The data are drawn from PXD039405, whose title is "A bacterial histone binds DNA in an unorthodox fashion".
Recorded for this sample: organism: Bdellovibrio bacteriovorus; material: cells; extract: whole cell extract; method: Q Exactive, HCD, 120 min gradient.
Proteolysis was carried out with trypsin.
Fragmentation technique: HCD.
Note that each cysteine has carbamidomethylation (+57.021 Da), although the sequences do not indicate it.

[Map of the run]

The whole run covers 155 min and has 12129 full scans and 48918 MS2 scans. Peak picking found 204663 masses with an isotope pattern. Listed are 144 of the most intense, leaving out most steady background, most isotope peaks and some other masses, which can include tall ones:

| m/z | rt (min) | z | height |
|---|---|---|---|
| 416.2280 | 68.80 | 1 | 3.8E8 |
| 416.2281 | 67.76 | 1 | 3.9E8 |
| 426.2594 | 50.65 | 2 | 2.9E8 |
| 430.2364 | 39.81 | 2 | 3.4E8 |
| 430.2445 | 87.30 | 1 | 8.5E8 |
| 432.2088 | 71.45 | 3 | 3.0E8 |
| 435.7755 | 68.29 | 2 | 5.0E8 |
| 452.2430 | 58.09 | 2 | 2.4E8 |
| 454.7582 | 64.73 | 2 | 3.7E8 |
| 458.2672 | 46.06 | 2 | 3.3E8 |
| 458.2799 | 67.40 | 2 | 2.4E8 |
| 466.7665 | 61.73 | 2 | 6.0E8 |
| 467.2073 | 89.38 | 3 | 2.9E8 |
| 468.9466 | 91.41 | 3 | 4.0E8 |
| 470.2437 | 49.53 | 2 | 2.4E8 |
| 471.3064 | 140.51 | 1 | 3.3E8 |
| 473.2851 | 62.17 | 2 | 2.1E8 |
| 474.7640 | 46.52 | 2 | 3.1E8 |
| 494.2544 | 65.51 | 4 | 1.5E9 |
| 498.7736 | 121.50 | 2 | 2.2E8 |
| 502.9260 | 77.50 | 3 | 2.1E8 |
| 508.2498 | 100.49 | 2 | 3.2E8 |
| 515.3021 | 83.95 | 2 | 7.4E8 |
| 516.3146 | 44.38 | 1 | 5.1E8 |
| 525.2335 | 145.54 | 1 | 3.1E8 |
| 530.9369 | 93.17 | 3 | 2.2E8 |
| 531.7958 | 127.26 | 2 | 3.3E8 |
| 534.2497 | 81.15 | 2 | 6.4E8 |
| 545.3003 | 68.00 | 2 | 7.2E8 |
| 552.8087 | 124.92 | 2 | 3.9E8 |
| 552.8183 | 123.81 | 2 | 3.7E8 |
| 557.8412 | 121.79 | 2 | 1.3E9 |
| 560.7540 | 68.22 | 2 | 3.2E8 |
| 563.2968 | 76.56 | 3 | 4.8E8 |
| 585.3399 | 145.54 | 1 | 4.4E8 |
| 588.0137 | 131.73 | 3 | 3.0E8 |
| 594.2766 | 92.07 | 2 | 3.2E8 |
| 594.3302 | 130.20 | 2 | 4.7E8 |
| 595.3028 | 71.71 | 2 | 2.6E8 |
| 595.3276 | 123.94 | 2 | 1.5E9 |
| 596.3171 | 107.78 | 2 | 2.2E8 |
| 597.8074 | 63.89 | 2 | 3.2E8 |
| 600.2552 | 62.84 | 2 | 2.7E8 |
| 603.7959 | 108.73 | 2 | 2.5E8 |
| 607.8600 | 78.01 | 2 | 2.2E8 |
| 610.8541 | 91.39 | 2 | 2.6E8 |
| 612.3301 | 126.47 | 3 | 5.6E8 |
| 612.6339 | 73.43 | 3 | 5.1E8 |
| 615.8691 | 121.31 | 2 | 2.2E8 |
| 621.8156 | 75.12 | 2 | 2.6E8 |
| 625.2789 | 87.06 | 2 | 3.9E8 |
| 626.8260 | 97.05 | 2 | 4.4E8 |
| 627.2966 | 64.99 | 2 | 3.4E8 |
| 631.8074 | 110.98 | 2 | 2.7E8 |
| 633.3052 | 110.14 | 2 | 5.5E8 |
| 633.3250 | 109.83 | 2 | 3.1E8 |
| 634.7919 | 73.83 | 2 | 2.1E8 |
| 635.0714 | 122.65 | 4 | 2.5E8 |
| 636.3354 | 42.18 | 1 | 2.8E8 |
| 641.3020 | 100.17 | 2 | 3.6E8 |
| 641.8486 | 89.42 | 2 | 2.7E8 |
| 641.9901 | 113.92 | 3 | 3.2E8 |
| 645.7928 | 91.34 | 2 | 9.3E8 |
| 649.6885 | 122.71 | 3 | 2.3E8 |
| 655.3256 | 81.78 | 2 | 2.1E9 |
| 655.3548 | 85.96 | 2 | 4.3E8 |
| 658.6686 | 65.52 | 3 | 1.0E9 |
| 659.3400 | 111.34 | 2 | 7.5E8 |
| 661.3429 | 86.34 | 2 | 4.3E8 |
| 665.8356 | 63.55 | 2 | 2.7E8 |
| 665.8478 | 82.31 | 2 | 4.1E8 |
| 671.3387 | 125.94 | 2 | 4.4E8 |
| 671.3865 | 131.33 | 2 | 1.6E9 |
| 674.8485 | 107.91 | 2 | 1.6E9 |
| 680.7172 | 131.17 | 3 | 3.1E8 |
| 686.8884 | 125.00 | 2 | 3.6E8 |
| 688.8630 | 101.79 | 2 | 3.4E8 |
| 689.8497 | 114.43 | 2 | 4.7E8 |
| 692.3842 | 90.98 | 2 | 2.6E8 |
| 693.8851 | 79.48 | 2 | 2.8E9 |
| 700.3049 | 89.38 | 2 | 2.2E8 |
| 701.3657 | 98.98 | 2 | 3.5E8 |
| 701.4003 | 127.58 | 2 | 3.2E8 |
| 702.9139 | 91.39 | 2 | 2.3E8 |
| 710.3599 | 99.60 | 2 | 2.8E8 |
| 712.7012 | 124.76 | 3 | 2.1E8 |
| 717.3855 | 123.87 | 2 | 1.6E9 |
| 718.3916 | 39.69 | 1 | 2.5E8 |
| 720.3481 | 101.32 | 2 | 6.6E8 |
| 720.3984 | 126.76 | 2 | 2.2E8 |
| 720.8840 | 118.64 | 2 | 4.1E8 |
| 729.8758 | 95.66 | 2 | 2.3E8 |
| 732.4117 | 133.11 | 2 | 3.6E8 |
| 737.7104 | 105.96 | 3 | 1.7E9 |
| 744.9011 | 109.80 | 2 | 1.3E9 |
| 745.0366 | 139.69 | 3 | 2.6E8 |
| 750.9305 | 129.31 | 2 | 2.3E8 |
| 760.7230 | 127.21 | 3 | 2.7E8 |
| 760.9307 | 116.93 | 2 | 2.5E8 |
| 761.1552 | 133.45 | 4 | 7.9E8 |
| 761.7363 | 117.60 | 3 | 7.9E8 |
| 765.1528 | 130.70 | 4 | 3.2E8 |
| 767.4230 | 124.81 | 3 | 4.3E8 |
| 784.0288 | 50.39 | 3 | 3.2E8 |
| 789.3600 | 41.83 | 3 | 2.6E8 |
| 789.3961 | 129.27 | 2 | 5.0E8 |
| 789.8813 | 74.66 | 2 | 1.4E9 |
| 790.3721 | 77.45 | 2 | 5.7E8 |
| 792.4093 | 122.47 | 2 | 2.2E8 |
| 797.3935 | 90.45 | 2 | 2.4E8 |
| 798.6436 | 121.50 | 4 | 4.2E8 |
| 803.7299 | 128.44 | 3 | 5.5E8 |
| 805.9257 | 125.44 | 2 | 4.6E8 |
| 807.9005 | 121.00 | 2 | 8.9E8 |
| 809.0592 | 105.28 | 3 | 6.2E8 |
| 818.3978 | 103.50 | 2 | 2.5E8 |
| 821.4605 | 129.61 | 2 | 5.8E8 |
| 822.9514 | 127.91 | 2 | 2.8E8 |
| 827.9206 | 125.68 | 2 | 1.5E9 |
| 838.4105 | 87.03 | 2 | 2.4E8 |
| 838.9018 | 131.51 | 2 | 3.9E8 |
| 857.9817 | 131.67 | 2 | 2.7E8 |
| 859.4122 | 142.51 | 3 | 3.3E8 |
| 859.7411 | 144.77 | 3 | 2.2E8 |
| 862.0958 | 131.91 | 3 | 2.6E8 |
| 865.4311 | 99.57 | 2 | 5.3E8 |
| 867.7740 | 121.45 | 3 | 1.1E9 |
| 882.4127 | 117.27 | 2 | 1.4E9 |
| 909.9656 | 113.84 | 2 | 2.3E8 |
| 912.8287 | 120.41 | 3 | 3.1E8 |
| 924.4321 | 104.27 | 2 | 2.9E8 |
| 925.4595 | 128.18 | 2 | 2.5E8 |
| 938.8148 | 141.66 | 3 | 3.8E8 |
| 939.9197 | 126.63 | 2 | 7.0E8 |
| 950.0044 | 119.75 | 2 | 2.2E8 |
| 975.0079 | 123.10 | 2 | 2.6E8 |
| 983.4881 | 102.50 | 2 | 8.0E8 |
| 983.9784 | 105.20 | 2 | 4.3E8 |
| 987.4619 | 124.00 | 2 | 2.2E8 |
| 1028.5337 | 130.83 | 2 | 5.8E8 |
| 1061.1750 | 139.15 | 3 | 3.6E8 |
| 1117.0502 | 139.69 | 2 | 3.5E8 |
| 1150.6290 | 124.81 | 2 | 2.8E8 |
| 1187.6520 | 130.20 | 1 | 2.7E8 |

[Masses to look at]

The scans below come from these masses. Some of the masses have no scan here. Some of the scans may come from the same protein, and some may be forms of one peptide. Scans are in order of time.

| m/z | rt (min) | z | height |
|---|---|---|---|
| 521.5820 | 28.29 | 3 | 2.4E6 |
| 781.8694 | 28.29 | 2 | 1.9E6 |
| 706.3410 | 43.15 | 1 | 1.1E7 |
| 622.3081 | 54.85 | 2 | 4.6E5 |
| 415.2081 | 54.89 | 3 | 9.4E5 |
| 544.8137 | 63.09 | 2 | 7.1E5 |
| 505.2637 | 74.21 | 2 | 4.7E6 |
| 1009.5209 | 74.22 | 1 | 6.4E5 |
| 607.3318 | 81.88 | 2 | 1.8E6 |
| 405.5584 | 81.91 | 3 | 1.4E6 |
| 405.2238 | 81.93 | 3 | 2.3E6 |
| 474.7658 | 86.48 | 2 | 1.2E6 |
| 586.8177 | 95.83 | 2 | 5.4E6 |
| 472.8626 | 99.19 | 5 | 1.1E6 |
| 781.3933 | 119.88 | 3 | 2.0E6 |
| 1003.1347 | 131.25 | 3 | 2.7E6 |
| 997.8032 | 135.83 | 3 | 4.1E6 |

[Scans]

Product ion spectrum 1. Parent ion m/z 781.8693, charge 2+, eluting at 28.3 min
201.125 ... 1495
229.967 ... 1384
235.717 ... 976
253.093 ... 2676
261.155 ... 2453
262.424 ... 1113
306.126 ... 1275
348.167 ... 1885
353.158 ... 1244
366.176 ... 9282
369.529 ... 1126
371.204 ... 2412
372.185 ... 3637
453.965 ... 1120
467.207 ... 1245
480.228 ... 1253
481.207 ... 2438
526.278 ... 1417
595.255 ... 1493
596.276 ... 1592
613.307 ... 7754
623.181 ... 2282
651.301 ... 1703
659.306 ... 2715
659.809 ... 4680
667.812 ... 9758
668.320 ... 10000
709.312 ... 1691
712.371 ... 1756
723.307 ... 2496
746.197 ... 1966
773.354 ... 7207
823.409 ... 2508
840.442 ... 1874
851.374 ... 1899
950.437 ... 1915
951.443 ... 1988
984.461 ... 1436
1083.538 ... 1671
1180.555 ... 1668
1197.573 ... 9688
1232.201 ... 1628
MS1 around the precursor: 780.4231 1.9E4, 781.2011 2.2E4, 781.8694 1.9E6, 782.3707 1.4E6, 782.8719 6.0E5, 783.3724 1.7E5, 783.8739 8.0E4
Peak assignments: 261.16: y2, 526.28: y4, 613.31: y5, 712.37: y6, 840.44: y7, 1197.57: y10, 667.81: y11^2+, 366.18: b3, 481.21: b4, 595.26: b5, 723.31: b6, 851.37: b7, 950.44: b8, 371.20: y3-H2O, 372.19: y3-NH3, 596.28: y5-NH3, 823.41: y7-NH3, 1180.56: y10-NH3, 659.31: y11-NH3^2+, 348.17: b3-H2O, 353.16: b6-H2O^2+, 467.21: b8-NH3^2+, 201.13: a2, 773.35: precursor-NH3^2+, 253.09: HD internal, 951.44: b8 isotope
Possible identities:
1. DIHDNQQVSHQNK (prob. 0.99)
From: Sec-independent protein translocase protein TatA (tatA, Q6ML26)

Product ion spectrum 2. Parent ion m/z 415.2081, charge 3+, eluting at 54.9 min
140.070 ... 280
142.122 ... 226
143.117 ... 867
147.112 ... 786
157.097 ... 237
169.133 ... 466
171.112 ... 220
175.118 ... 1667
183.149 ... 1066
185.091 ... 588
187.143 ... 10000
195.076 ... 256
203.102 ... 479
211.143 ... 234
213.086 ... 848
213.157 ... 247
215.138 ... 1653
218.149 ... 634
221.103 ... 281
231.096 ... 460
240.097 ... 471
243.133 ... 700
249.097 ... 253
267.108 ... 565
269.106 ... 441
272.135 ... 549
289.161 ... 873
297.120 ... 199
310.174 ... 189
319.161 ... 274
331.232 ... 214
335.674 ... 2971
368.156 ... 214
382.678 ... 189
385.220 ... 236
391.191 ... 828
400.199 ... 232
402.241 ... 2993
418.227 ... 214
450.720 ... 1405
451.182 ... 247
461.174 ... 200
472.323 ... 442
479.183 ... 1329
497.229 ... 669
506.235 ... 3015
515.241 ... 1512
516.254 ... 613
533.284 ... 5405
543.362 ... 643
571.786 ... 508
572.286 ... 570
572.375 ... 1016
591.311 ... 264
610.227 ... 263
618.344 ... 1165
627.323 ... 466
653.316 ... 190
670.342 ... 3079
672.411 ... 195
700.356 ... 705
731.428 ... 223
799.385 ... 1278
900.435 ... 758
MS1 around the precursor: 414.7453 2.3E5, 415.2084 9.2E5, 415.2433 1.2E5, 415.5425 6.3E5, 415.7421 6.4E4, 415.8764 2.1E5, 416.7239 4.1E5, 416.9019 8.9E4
Peak assignments: 175.12: y1, 289.16: y2, 402.24: y3, 533.28: y4, 670.34: y5, 335.67: y5^2+, 799.39: y6, 400.20: y6^2+, 900.44: y7, 450.72: y7^2+, 515.24: y8^2+, 571.79: y9^2+, 215.14: b2, 272.14: y2-NH3, 385.22: y3-NH3, 516.25: y4-NH3, 653.32: y5-NH3, 391.19: y6-H2O^2+, 506.24: y8-H2O^2+, 187.14: a2, 203.10: ET-CO internal, 213.09: ET-H2O internal, 231.10: ET internal, 243.13: LE internal, 249.10: EH-H2O internal, 267.11: EH internal, 269.11: HM internal, 368.16: TEH internal, 572.29: y9^2+ isotope
Possible identities:
1. TLETEHMLNR (prob. 0.99)
From: Phosphoglycerate dehydrogenase (serA, Q6MN05)

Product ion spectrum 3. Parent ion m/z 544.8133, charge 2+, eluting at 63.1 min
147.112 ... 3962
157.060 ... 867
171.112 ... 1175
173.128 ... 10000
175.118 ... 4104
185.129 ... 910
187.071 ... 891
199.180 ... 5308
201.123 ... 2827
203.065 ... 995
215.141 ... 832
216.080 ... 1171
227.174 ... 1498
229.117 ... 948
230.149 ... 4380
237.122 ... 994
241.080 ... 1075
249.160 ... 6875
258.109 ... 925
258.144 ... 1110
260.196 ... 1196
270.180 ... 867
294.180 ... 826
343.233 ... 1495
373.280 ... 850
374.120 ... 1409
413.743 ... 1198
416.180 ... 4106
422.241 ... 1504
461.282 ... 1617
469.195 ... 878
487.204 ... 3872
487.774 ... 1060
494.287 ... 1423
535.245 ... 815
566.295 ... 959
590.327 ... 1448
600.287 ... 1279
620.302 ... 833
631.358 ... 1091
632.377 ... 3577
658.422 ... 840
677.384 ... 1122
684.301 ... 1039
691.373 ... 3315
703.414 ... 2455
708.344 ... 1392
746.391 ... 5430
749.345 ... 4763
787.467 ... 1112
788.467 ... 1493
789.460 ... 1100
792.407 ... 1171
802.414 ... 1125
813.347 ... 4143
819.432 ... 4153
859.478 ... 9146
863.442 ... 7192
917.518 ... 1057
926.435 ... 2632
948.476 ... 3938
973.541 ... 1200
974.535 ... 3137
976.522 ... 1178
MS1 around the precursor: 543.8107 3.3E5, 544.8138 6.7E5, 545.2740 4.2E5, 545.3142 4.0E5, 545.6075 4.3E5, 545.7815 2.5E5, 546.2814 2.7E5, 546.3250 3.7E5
Peak assignments: 147.11: y1, 260.20: y2, 373.28: y3, 631.36: y5, 746.39: y6, 859.48: y7, 494.29: y8^2+, 230.15: b2, 343.23: b3
Possible identities:
1. TKIDEELLK (prob. 0.99)
From: Phosphoglycerate dehydrogenase (serA, Q6MN05)

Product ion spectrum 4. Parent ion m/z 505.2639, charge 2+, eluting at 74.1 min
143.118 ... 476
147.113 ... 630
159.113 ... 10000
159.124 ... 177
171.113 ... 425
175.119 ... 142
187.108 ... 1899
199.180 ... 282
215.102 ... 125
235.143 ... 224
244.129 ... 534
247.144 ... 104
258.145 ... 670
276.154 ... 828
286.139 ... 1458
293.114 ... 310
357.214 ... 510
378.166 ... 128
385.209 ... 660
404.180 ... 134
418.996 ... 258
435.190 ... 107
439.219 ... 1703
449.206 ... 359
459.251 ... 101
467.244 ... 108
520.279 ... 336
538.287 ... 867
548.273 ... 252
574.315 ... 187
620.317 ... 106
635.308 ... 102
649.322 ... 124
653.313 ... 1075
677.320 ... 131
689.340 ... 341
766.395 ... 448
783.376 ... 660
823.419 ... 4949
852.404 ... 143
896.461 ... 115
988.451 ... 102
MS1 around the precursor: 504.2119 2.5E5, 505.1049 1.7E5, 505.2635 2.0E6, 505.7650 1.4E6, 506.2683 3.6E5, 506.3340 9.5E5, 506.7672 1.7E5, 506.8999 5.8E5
Peak assignments: 147.11: y1, 276.15: y2, 439.22: y3, 538.29: y4, 653.31: y5, 766.40: y6, 823.42: y7, 187.11: b2, 244.13: b3, 357.21: b4, 258.15: y2-H2O, 520.28: y4-H2O, 635.31: y5-H2O, 159.11: a2, 143.12: GL-CO internal, 171.11: GL internal, 215.10: DV internal, 286.14: GLD internal, 293.11: YE internal, 378.17: DVY internal, 385.21: VGLD internal
Possible identities:
1. SVGLDVYEK (prob. 0.99)
From: Phosphoglycerate dehydrogenase (serA, Q6MN05)

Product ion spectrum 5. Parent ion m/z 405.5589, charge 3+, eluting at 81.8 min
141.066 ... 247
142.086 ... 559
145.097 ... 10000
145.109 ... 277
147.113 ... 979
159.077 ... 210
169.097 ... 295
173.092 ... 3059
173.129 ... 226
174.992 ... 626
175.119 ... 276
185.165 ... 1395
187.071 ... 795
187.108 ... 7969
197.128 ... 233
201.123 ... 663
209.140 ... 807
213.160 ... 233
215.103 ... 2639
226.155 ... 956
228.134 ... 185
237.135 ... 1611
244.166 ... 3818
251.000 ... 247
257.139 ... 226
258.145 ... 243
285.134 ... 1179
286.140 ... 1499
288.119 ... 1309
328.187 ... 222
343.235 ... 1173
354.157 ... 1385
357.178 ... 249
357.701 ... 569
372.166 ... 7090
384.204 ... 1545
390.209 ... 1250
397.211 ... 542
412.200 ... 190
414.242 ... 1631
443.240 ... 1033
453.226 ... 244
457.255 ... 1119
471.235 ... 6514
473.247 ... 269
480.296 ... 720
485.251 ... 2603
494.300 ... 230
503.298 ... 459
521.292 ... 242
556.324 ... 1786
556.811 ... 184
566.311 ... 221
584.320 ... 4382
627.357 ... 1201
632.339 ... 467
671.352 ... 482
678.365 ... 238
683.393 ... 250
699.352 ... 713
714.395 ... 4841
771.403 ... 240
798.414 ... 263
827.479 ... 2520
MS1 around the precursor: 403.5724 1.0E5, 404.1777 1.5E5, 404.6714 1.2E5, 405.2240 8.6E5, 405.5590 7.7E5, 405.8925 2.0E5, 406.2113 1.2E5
Peak assignments: 147.11: y1, 244.17: y2, 343.24: y3, 480.30: y4, 627.36: y5, 714.40: y6, 357.70: y6^2+, 827.48: y7, 414.24: y7^2+, 521.29: y9^2+, 556.81: y10^2+, 173.09: b2, 288.12: b3, 226.16: y2-H2O, 145.10: a2, 286.14: ADV internal, 328.19: DVI internal, 354.16: SFH-H2O internal, 372.17: SFH internal, 384.20: FHV internal, 471.24: SFHV internal, 485.25: ISFH internal
Possible identities:
1. TADVISFHVPK at M+1 (prob. 0.99)
From: Phosphoglycerate dehydrogenase (serA, Q6MN05)

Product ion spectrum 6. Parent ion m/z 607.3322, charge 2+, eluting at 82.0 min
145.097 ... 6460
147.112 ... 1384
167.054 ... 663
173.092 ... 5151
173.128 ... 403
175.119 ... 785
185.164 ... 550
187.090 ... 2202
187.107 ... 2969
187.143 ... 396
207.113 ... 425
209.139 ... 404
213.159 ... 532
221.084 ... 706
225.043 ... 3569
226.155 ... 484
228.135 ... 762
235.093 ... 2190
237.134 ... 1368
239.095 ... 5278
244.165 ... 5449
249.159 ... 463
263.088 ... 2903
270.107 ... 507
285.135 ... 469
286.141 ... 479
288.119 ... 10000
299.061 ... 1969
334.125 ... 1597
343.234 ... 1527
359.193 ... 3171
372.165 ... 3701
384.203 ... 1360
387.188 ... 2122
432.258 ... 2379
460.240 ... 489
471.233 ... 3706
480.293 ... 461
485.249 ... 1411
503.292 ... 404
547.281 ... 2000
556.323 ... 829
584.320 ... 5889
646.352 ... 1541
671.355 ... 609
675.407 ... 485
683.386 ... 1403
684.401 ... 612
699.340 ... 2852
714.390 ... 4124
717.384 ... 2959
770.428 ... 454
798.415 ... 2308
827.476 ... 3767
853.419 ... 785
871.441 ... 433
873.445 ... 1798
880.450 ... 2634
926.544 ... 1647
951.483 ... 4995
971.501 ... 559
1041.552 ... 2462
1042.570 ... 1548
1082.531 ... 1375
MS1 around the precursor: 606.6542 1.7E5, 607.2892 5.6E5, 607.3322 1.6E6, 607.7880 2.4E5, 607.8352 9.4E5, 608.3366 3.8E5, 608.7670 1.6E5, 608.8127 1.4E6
Peak assignments: 147.11: y1, 244.17: y2, 343.23: y3, 480.29: y4, 714.39: y6, 827.48: y7, 926.54: y8, 173.09: b2, 288.12: b3, 387.19: b4, 226.16: y2-H2O, 270.11: b3-H2O, 853.42: b8-H2O, 145.10: a2, 359.19: a4, 286.14: ADV internal, 372.17: SFH internal, 384.20: FHV internal, 471.23: SFHV internal, 485.25: ISFH internal
Possible identities:
1. TADVISFHVPK (prob. 0.99)
From: Phosphoglycerate dehydrogenase (serA, Q6MN05)

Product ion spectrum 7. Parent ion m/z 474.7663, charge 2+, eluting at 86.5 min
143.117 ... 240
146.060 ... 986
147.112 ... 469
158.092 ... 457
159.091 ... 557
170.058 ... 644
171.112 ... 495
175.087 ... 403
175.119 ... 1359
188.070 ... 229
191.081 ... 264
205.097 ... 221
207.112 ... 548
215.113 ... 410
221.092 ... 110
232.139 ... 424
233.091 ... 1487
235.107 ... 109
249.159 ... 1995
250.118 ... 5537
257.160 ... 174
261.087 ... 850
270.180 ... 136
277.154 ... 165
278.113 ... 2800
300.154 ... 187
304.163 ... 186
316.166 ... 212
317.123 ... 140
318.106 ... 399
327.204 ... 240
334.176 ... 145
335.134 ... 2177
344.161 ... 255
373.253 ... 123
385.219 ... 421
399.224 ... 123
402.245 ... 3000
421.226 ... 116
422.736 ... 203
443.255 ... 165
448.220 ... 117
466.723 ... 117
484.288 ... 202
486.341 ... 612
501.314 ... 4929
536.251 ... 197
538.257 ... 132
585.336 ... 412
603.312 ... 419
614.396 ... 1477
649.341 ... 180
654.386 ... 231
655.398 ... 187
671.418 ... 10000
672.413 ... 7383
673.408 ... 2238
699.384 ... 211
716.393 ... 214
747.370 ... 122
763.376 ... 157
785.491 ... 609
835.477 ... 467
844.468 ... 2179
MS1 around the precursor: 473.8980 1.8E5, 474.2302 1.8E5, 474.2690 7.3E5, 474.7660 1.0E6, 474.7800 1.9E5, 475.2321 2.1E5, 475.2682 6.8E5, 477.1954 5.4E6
Peak assignments: 175.12: y1, 232.14: y2, 402.25: y4, 501.31: y5, 614.40: y6, 671.42: y7, 278.11: b2, 335.13: b3, 448.22: b4, 158.09: y1-NH3, 215.11: y2-NH3, 385.22: y4-NH3, 484.29: y5-NH3, 654.39: y7-NH3, 261.09: b2-NH3, 317.12: b3-H2O, 318.11: b3-NH3, 699.38: b7-H2O, 250.12: a2, 143.12: GI-CO internal, 171.11: GI internal, 221.09: YG internal, 270.18: GIV internal, 327.20: GIVG internal, 334.18: YGI internal
Possible identities:
1. NYGIVGLGR (prob. 0.99)
From: Phosphoglycerate dehydrogenase (serA, Q6MN05)

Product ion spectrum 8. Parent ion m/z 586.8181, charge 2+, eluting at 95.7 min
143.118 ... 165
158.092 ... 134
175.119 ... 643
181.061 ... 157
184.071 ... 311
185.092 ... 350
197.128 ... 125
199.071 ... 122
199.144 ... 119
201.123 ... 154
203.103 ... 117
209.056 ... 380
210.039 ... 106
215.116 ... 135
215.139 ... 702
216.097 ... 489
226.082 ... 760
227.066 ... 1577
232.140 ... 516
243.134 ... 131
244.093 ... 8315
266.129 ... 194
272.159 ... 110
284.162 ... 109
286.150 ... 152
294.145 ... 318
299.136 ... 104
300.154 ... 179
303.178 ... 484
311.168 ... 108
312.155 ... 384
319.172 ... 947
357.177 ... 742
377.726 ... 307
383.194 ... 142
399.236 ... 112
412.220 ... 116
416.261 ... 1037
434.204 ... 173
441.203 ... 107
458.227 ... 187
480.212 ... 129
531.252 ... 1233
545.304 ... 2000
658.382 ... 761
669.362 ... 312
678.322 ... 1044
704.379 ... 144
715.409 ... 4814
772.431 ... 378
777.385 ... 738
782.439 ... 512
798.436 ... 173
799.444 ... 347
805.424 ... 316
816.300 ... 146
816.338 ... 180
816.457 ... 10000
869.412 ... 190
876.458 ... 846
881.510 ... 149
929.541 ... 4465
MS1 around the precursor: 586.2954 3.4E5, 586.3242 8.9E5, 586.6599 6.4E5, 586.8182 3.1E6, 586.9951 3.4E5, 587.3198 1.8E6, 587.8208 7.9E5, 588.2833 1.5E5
Peak assignments: 175.12: y1, 232.14: y2, 303.18: y3, 416.26: y4, 545.30: y5, 658.38: y6, 715.41: y7, 816.46: y8, 929.54: y9, 244.09: b2, 357.18: b3, 458.23: b4, 158.09: y1-NH3, 215.12: y2-NH3, 286.15: y3-NH3, 399.24: y4-NH3, 226.08: b2-H2O, 227.07: b2-NH3, 216.10: a2, 197.13: IT-H2O internal, 215.14: IT internal, 243.13: IE internal, 272.16: ITG internal, 300.15: GIE internal
Possible identities:
1. DQITGIELAGR (prob. 0.99)
From: Phosphoglycerate dehydrogenase (serA, Q6MN05)

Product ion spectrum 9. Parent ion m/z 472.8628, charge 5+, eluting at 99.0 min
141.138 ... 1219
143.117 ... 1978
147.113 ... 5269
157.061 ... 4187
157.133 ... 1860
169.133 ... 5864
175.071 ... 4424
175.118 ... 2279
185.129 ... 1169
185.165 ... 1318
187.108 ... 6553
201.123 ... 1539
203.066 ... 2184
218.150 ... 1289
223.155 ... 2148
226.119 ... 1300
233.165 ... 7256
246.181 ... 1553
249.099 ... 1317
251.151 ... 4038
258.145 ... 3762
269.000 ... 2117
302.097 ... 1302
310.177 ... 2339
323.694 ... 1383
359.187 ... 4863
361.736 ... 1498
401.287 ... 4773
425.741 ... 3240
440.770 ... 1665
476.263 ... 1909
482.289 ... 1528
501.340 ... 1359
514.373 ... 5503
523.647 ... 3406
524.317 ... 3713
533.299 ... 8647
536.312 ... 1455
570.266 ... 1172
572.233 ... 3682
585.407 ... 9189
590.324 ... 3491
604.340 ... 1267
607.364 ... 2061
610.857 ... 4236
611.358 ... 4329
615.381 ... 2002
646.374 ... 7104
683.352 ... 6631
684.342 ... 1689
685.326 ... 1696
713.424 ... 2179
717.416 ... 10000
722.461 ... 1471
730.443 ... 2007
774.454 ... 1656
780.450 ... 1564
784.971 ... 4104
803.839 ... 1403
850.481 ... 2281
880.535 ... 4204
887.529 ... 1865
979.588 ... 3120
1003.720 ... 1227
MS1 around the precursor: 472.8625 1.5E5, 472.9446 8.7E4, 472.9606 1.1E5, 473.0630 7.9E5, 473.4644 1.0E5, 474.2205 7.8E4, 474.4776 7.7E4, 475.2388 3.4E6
Peak assignments: 175.12: y1, 401.29: y3, 514.37: y4, 585.41: y5, 722.46: y6, 361.74: y6^2+, 880.54: y8, 440.77: y8^2+, 615.38: y11^2+, 784.97: y14^2+, 523.65: y14^3+, 203.07: b2, 175.07: a2, 258.15: VSA internal, 476.26: PQHL internal
Possible identities:
1. SDNPQHLPLEHLVSAHALIIR (prob. 0.99)
From: Phosphoglycerate dehydrogenase (serA, Q6MN05)

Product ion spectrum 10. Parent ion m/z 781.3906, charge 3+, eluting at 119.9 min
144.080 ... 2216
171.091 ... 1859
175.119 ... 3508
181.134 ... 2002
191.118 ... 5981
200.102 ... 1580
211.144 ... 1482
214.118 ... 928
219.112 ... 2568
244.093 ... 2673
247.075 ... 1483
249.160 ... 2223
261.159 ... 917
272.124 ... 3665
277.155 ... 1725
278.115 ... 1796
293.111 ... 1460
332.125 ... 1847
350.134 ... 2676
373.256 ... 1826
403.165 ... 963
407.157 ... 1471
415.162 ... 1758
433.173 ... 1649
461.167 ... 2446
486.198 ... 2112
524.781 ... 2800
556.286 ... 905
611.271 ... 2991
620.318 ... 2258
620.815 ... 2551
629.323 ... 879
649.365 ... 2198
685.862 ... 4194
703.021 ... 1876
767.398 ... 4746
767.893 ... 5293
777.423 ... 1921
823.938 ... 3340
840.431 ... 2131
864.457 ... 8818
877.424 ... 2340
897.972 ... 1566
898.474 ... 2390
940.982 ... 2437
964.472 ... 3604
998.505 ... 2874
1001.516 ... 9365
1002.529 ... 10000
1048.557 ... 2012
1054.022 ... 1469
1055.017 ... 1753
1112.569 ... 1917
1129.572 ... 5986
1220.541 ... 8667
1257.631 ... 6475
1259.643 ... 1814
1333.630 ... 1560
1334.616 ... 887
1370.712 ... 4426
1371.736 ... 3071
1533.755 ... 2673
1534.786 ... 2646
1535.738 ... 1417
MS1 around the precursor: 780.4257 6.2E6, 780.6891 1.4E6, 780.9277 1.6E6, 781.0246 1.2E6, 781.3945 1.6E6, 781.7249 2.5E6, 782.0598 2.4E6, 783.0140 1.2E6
Peak assignments: 175.12: y1, 373.26: y3, 649.37: y5, 777.42: y6, 864.46: y7, 1001.52: y8, 1129.57: y9, 1257.63: y10, 629.32: y10^2+, 1370.71: y11, 685.86: y11^2+, 1533.76: y12, 767.40: y12^2+, 823.94: y13^2+, 940.98: y15^2+, 998.51: y16^2+, 219.11: b2, 556.29: y9-H2O^2+, 620.32: y10-H2O^2+, 620.82: y10-NH3^2+, 1054.02: y17-NH3^2+, 191.12: a2, 200.10: AQ internal, 244.09: QD internal, 249.16: LY-CO internal, 261.16: FL internal, 277.16: LY internal, 332.13: DSF-H2O internal, 350.13: DSF internal, 767.89: y12^2+ isotope
Possible identities:
1. FAQDSFLYLQQHSQFEVVR (prob. 0.99)
From: Phosphoglycerate dehydrogenase (serA, Q6MN05)

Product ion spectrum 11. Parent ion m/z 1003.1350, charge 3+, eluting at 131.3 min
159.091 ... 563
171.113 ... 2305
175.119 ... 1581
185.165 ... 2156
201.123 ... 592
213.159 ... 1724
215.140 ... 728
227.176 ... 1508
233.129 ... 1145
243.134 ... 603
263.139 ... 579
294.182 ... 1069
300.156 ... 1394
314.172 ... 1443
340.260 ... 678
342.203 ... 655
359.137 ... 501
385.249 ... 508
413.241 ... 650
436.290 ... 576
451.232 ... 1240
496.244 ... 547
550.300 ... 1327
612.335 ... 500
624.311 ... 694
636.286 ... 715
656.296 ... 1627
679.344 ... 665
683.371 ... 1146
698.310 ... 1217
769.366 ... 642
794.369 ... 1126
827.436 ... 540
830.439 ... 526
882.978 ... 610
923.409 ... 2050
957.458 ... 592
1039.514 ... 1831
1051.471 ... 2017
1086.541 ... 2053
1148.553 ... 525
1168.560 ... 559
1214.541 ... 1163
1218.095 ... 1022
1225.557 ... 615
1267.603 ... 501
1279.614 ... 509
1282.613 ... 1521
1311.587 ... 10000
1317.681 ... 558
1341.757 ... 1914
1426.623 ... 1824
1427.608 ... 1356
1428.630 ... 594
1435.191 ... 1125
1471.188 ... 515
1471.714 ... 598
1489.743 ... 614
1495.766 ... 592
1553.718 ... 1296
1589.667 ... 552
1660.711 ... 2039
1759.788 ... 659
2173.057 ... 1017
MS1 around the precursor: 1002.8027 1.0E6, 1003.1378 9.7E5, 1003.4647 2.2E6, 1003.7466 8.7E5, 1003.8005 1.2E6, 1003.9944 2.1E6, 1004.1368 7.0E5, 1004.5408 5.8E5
Peak assignments: 175.12: y1, 451.23: y3, 550.30: y4, 679.34: y5, 794.37: y6, 923.41: y7, 1051.47: y8, 1214.54: y9, 1311.59: y10, 656.30: y10^2+, 1426.62: y11, 1589.67: y12, 1660.71: y13, 1759.79: y14, 171.11: b2, 300.16: b3, 413.24: b4, 612.34: b6, 683.37: b7, 830.44: b8, 1148.55: b11, 215.14: EL-CO internal, 243.13: EL internal, 314.17: AEL internal
Possible identities:
1. VAELAQAFGM[+15.9949]NVVAYDPYQEDEVFER at M+1 (prob. 0.99)
From: Phosphoglycerate dehydrogenase (serA, Q6MN05)

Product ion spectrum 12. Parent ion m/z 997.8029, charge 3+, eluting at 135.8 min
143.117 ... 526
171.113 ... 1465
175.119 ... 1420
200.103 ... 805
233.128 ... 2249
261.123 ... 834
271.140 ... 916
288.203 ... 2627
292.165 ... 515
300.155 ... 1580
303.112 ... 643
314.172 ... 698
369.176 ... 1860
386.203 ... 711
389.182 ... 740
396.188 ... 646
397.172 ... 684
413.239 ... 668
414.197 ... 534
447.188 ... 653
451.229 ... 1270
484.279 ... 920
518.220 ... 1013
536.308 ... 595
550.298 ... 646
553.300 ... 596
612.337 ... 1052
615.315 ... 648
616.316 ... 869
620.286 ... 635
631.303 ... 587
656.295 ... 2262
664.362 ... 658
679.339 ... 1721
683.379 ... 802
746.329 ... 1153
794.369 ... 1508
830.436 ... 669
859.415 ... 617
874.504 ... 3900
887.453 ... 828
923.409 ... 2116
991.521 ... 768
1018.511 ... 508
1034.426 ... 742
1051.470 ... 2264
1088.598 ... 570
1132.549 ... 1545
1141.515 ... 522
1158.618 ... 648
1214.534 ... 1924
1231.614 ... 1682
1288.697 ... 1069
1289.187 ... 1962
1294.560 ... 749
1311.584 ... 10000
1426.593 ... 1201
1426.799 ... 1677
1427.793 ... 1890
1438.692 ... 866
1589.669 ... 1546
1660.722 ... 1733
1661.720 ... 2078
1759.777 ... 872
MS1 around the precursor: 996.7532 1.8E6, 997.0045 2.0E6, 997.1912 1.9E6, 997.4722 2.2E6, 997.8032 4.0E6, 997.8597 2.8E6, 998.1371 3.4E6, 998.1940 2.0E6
Peak assignments: 175.12: y1, 451.23: y3, 550.30: y4, 679.34: y5, 794.37: y6, 923.41: y7, 1051.47: y8, 1214.53: y9, 1311.58: y10, 656.30: y10^2+, 1589.67: y12, 1660.72: y13, 1759.78: y14, 171.11: b2, 300.16: b3, 413.24: b4, 484.28: b5, 612.34: b6, 683.38: b7, 830.44: b8, 887.45: b9, 1018.51: b10, 1132.55: b11, 1231.61: b12, 1294.56: y10-NH3, 143.12: a2, 200.10: AQ internal, 233.13: PY-CO internal, 261.12: PY internal, 271.14: AQA internal, 303.11: GMN internal, 314.17: AEL internal, 389.18: PYQ internal, 447.19: AYDP internal, 518.22: PYQE internal, 1661.72: y13 isotope
Possible identities:
1. VAELAQAFGMNVVAYDPYQEDEVFER at M+1 (prob. 0.99)
From: Phosphoglycerate dehydrogenase (serA, Q6MN05)

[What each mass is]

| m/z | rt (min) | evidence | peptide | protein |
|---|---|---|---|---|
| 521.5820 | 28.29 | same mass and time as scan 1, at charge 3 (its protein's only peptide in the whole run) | DIHDNQQVSHQNK | tatA (rests on one peptide) |
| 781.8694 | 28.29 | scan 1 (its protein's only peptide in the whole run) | DIHDNQQVSHQNK | tatA (rests on one peptide) |
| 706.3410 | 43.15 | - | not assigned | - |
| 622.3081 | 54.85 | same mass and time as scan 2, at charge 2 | TLETEHMLNR | serA |
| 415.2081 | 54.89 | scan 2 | TLETEHMLNR | serA |
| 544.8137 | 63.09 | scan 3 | TKIDEELLK | serA |
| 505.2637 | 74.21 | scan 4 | SVGLDVYEK | serA |
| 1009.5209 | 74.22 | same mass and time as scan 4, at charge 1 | SVGLDVYEK | serA |
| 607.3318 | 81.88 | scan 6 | TADVISFHVPK | serA |
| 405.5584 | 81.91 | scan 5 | TADVISFHVPK at M+1 | serA |
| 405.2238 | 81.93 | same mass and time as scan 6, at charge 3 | TADVISFHVPK | serA |
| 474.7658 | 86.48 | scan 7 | NYGIVGLGR | serA |
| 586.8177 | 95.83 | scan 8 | DQITGIELAGR | serA |
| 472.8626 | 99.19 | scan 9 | SDNPQHLPLEHLVSAHALIIR | serA |
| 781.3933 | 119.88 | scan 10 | FAQDSFLYLQQHSQFEVVR | serA |
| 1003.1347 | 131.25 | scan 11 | VAELAQAFGM[+15.9949]NVVAYDPYQEDEVFER at M+1 | serA |
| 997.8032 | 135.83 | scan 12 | VAELAQAFGMNVVAYDPYQEDEVFER at M+1 | serA |

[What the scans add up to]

- Scans 2, 3, 4, 5, 6, 7, 8, 9, 10, 11 and 12: 9 peptides of Phosphoglycerate dehydrogenase (serA, Q6MN05). These scans cover residues 11-50, 53-61, 132-151, 156-181, 195-215 and 252-260 of its 328 residues.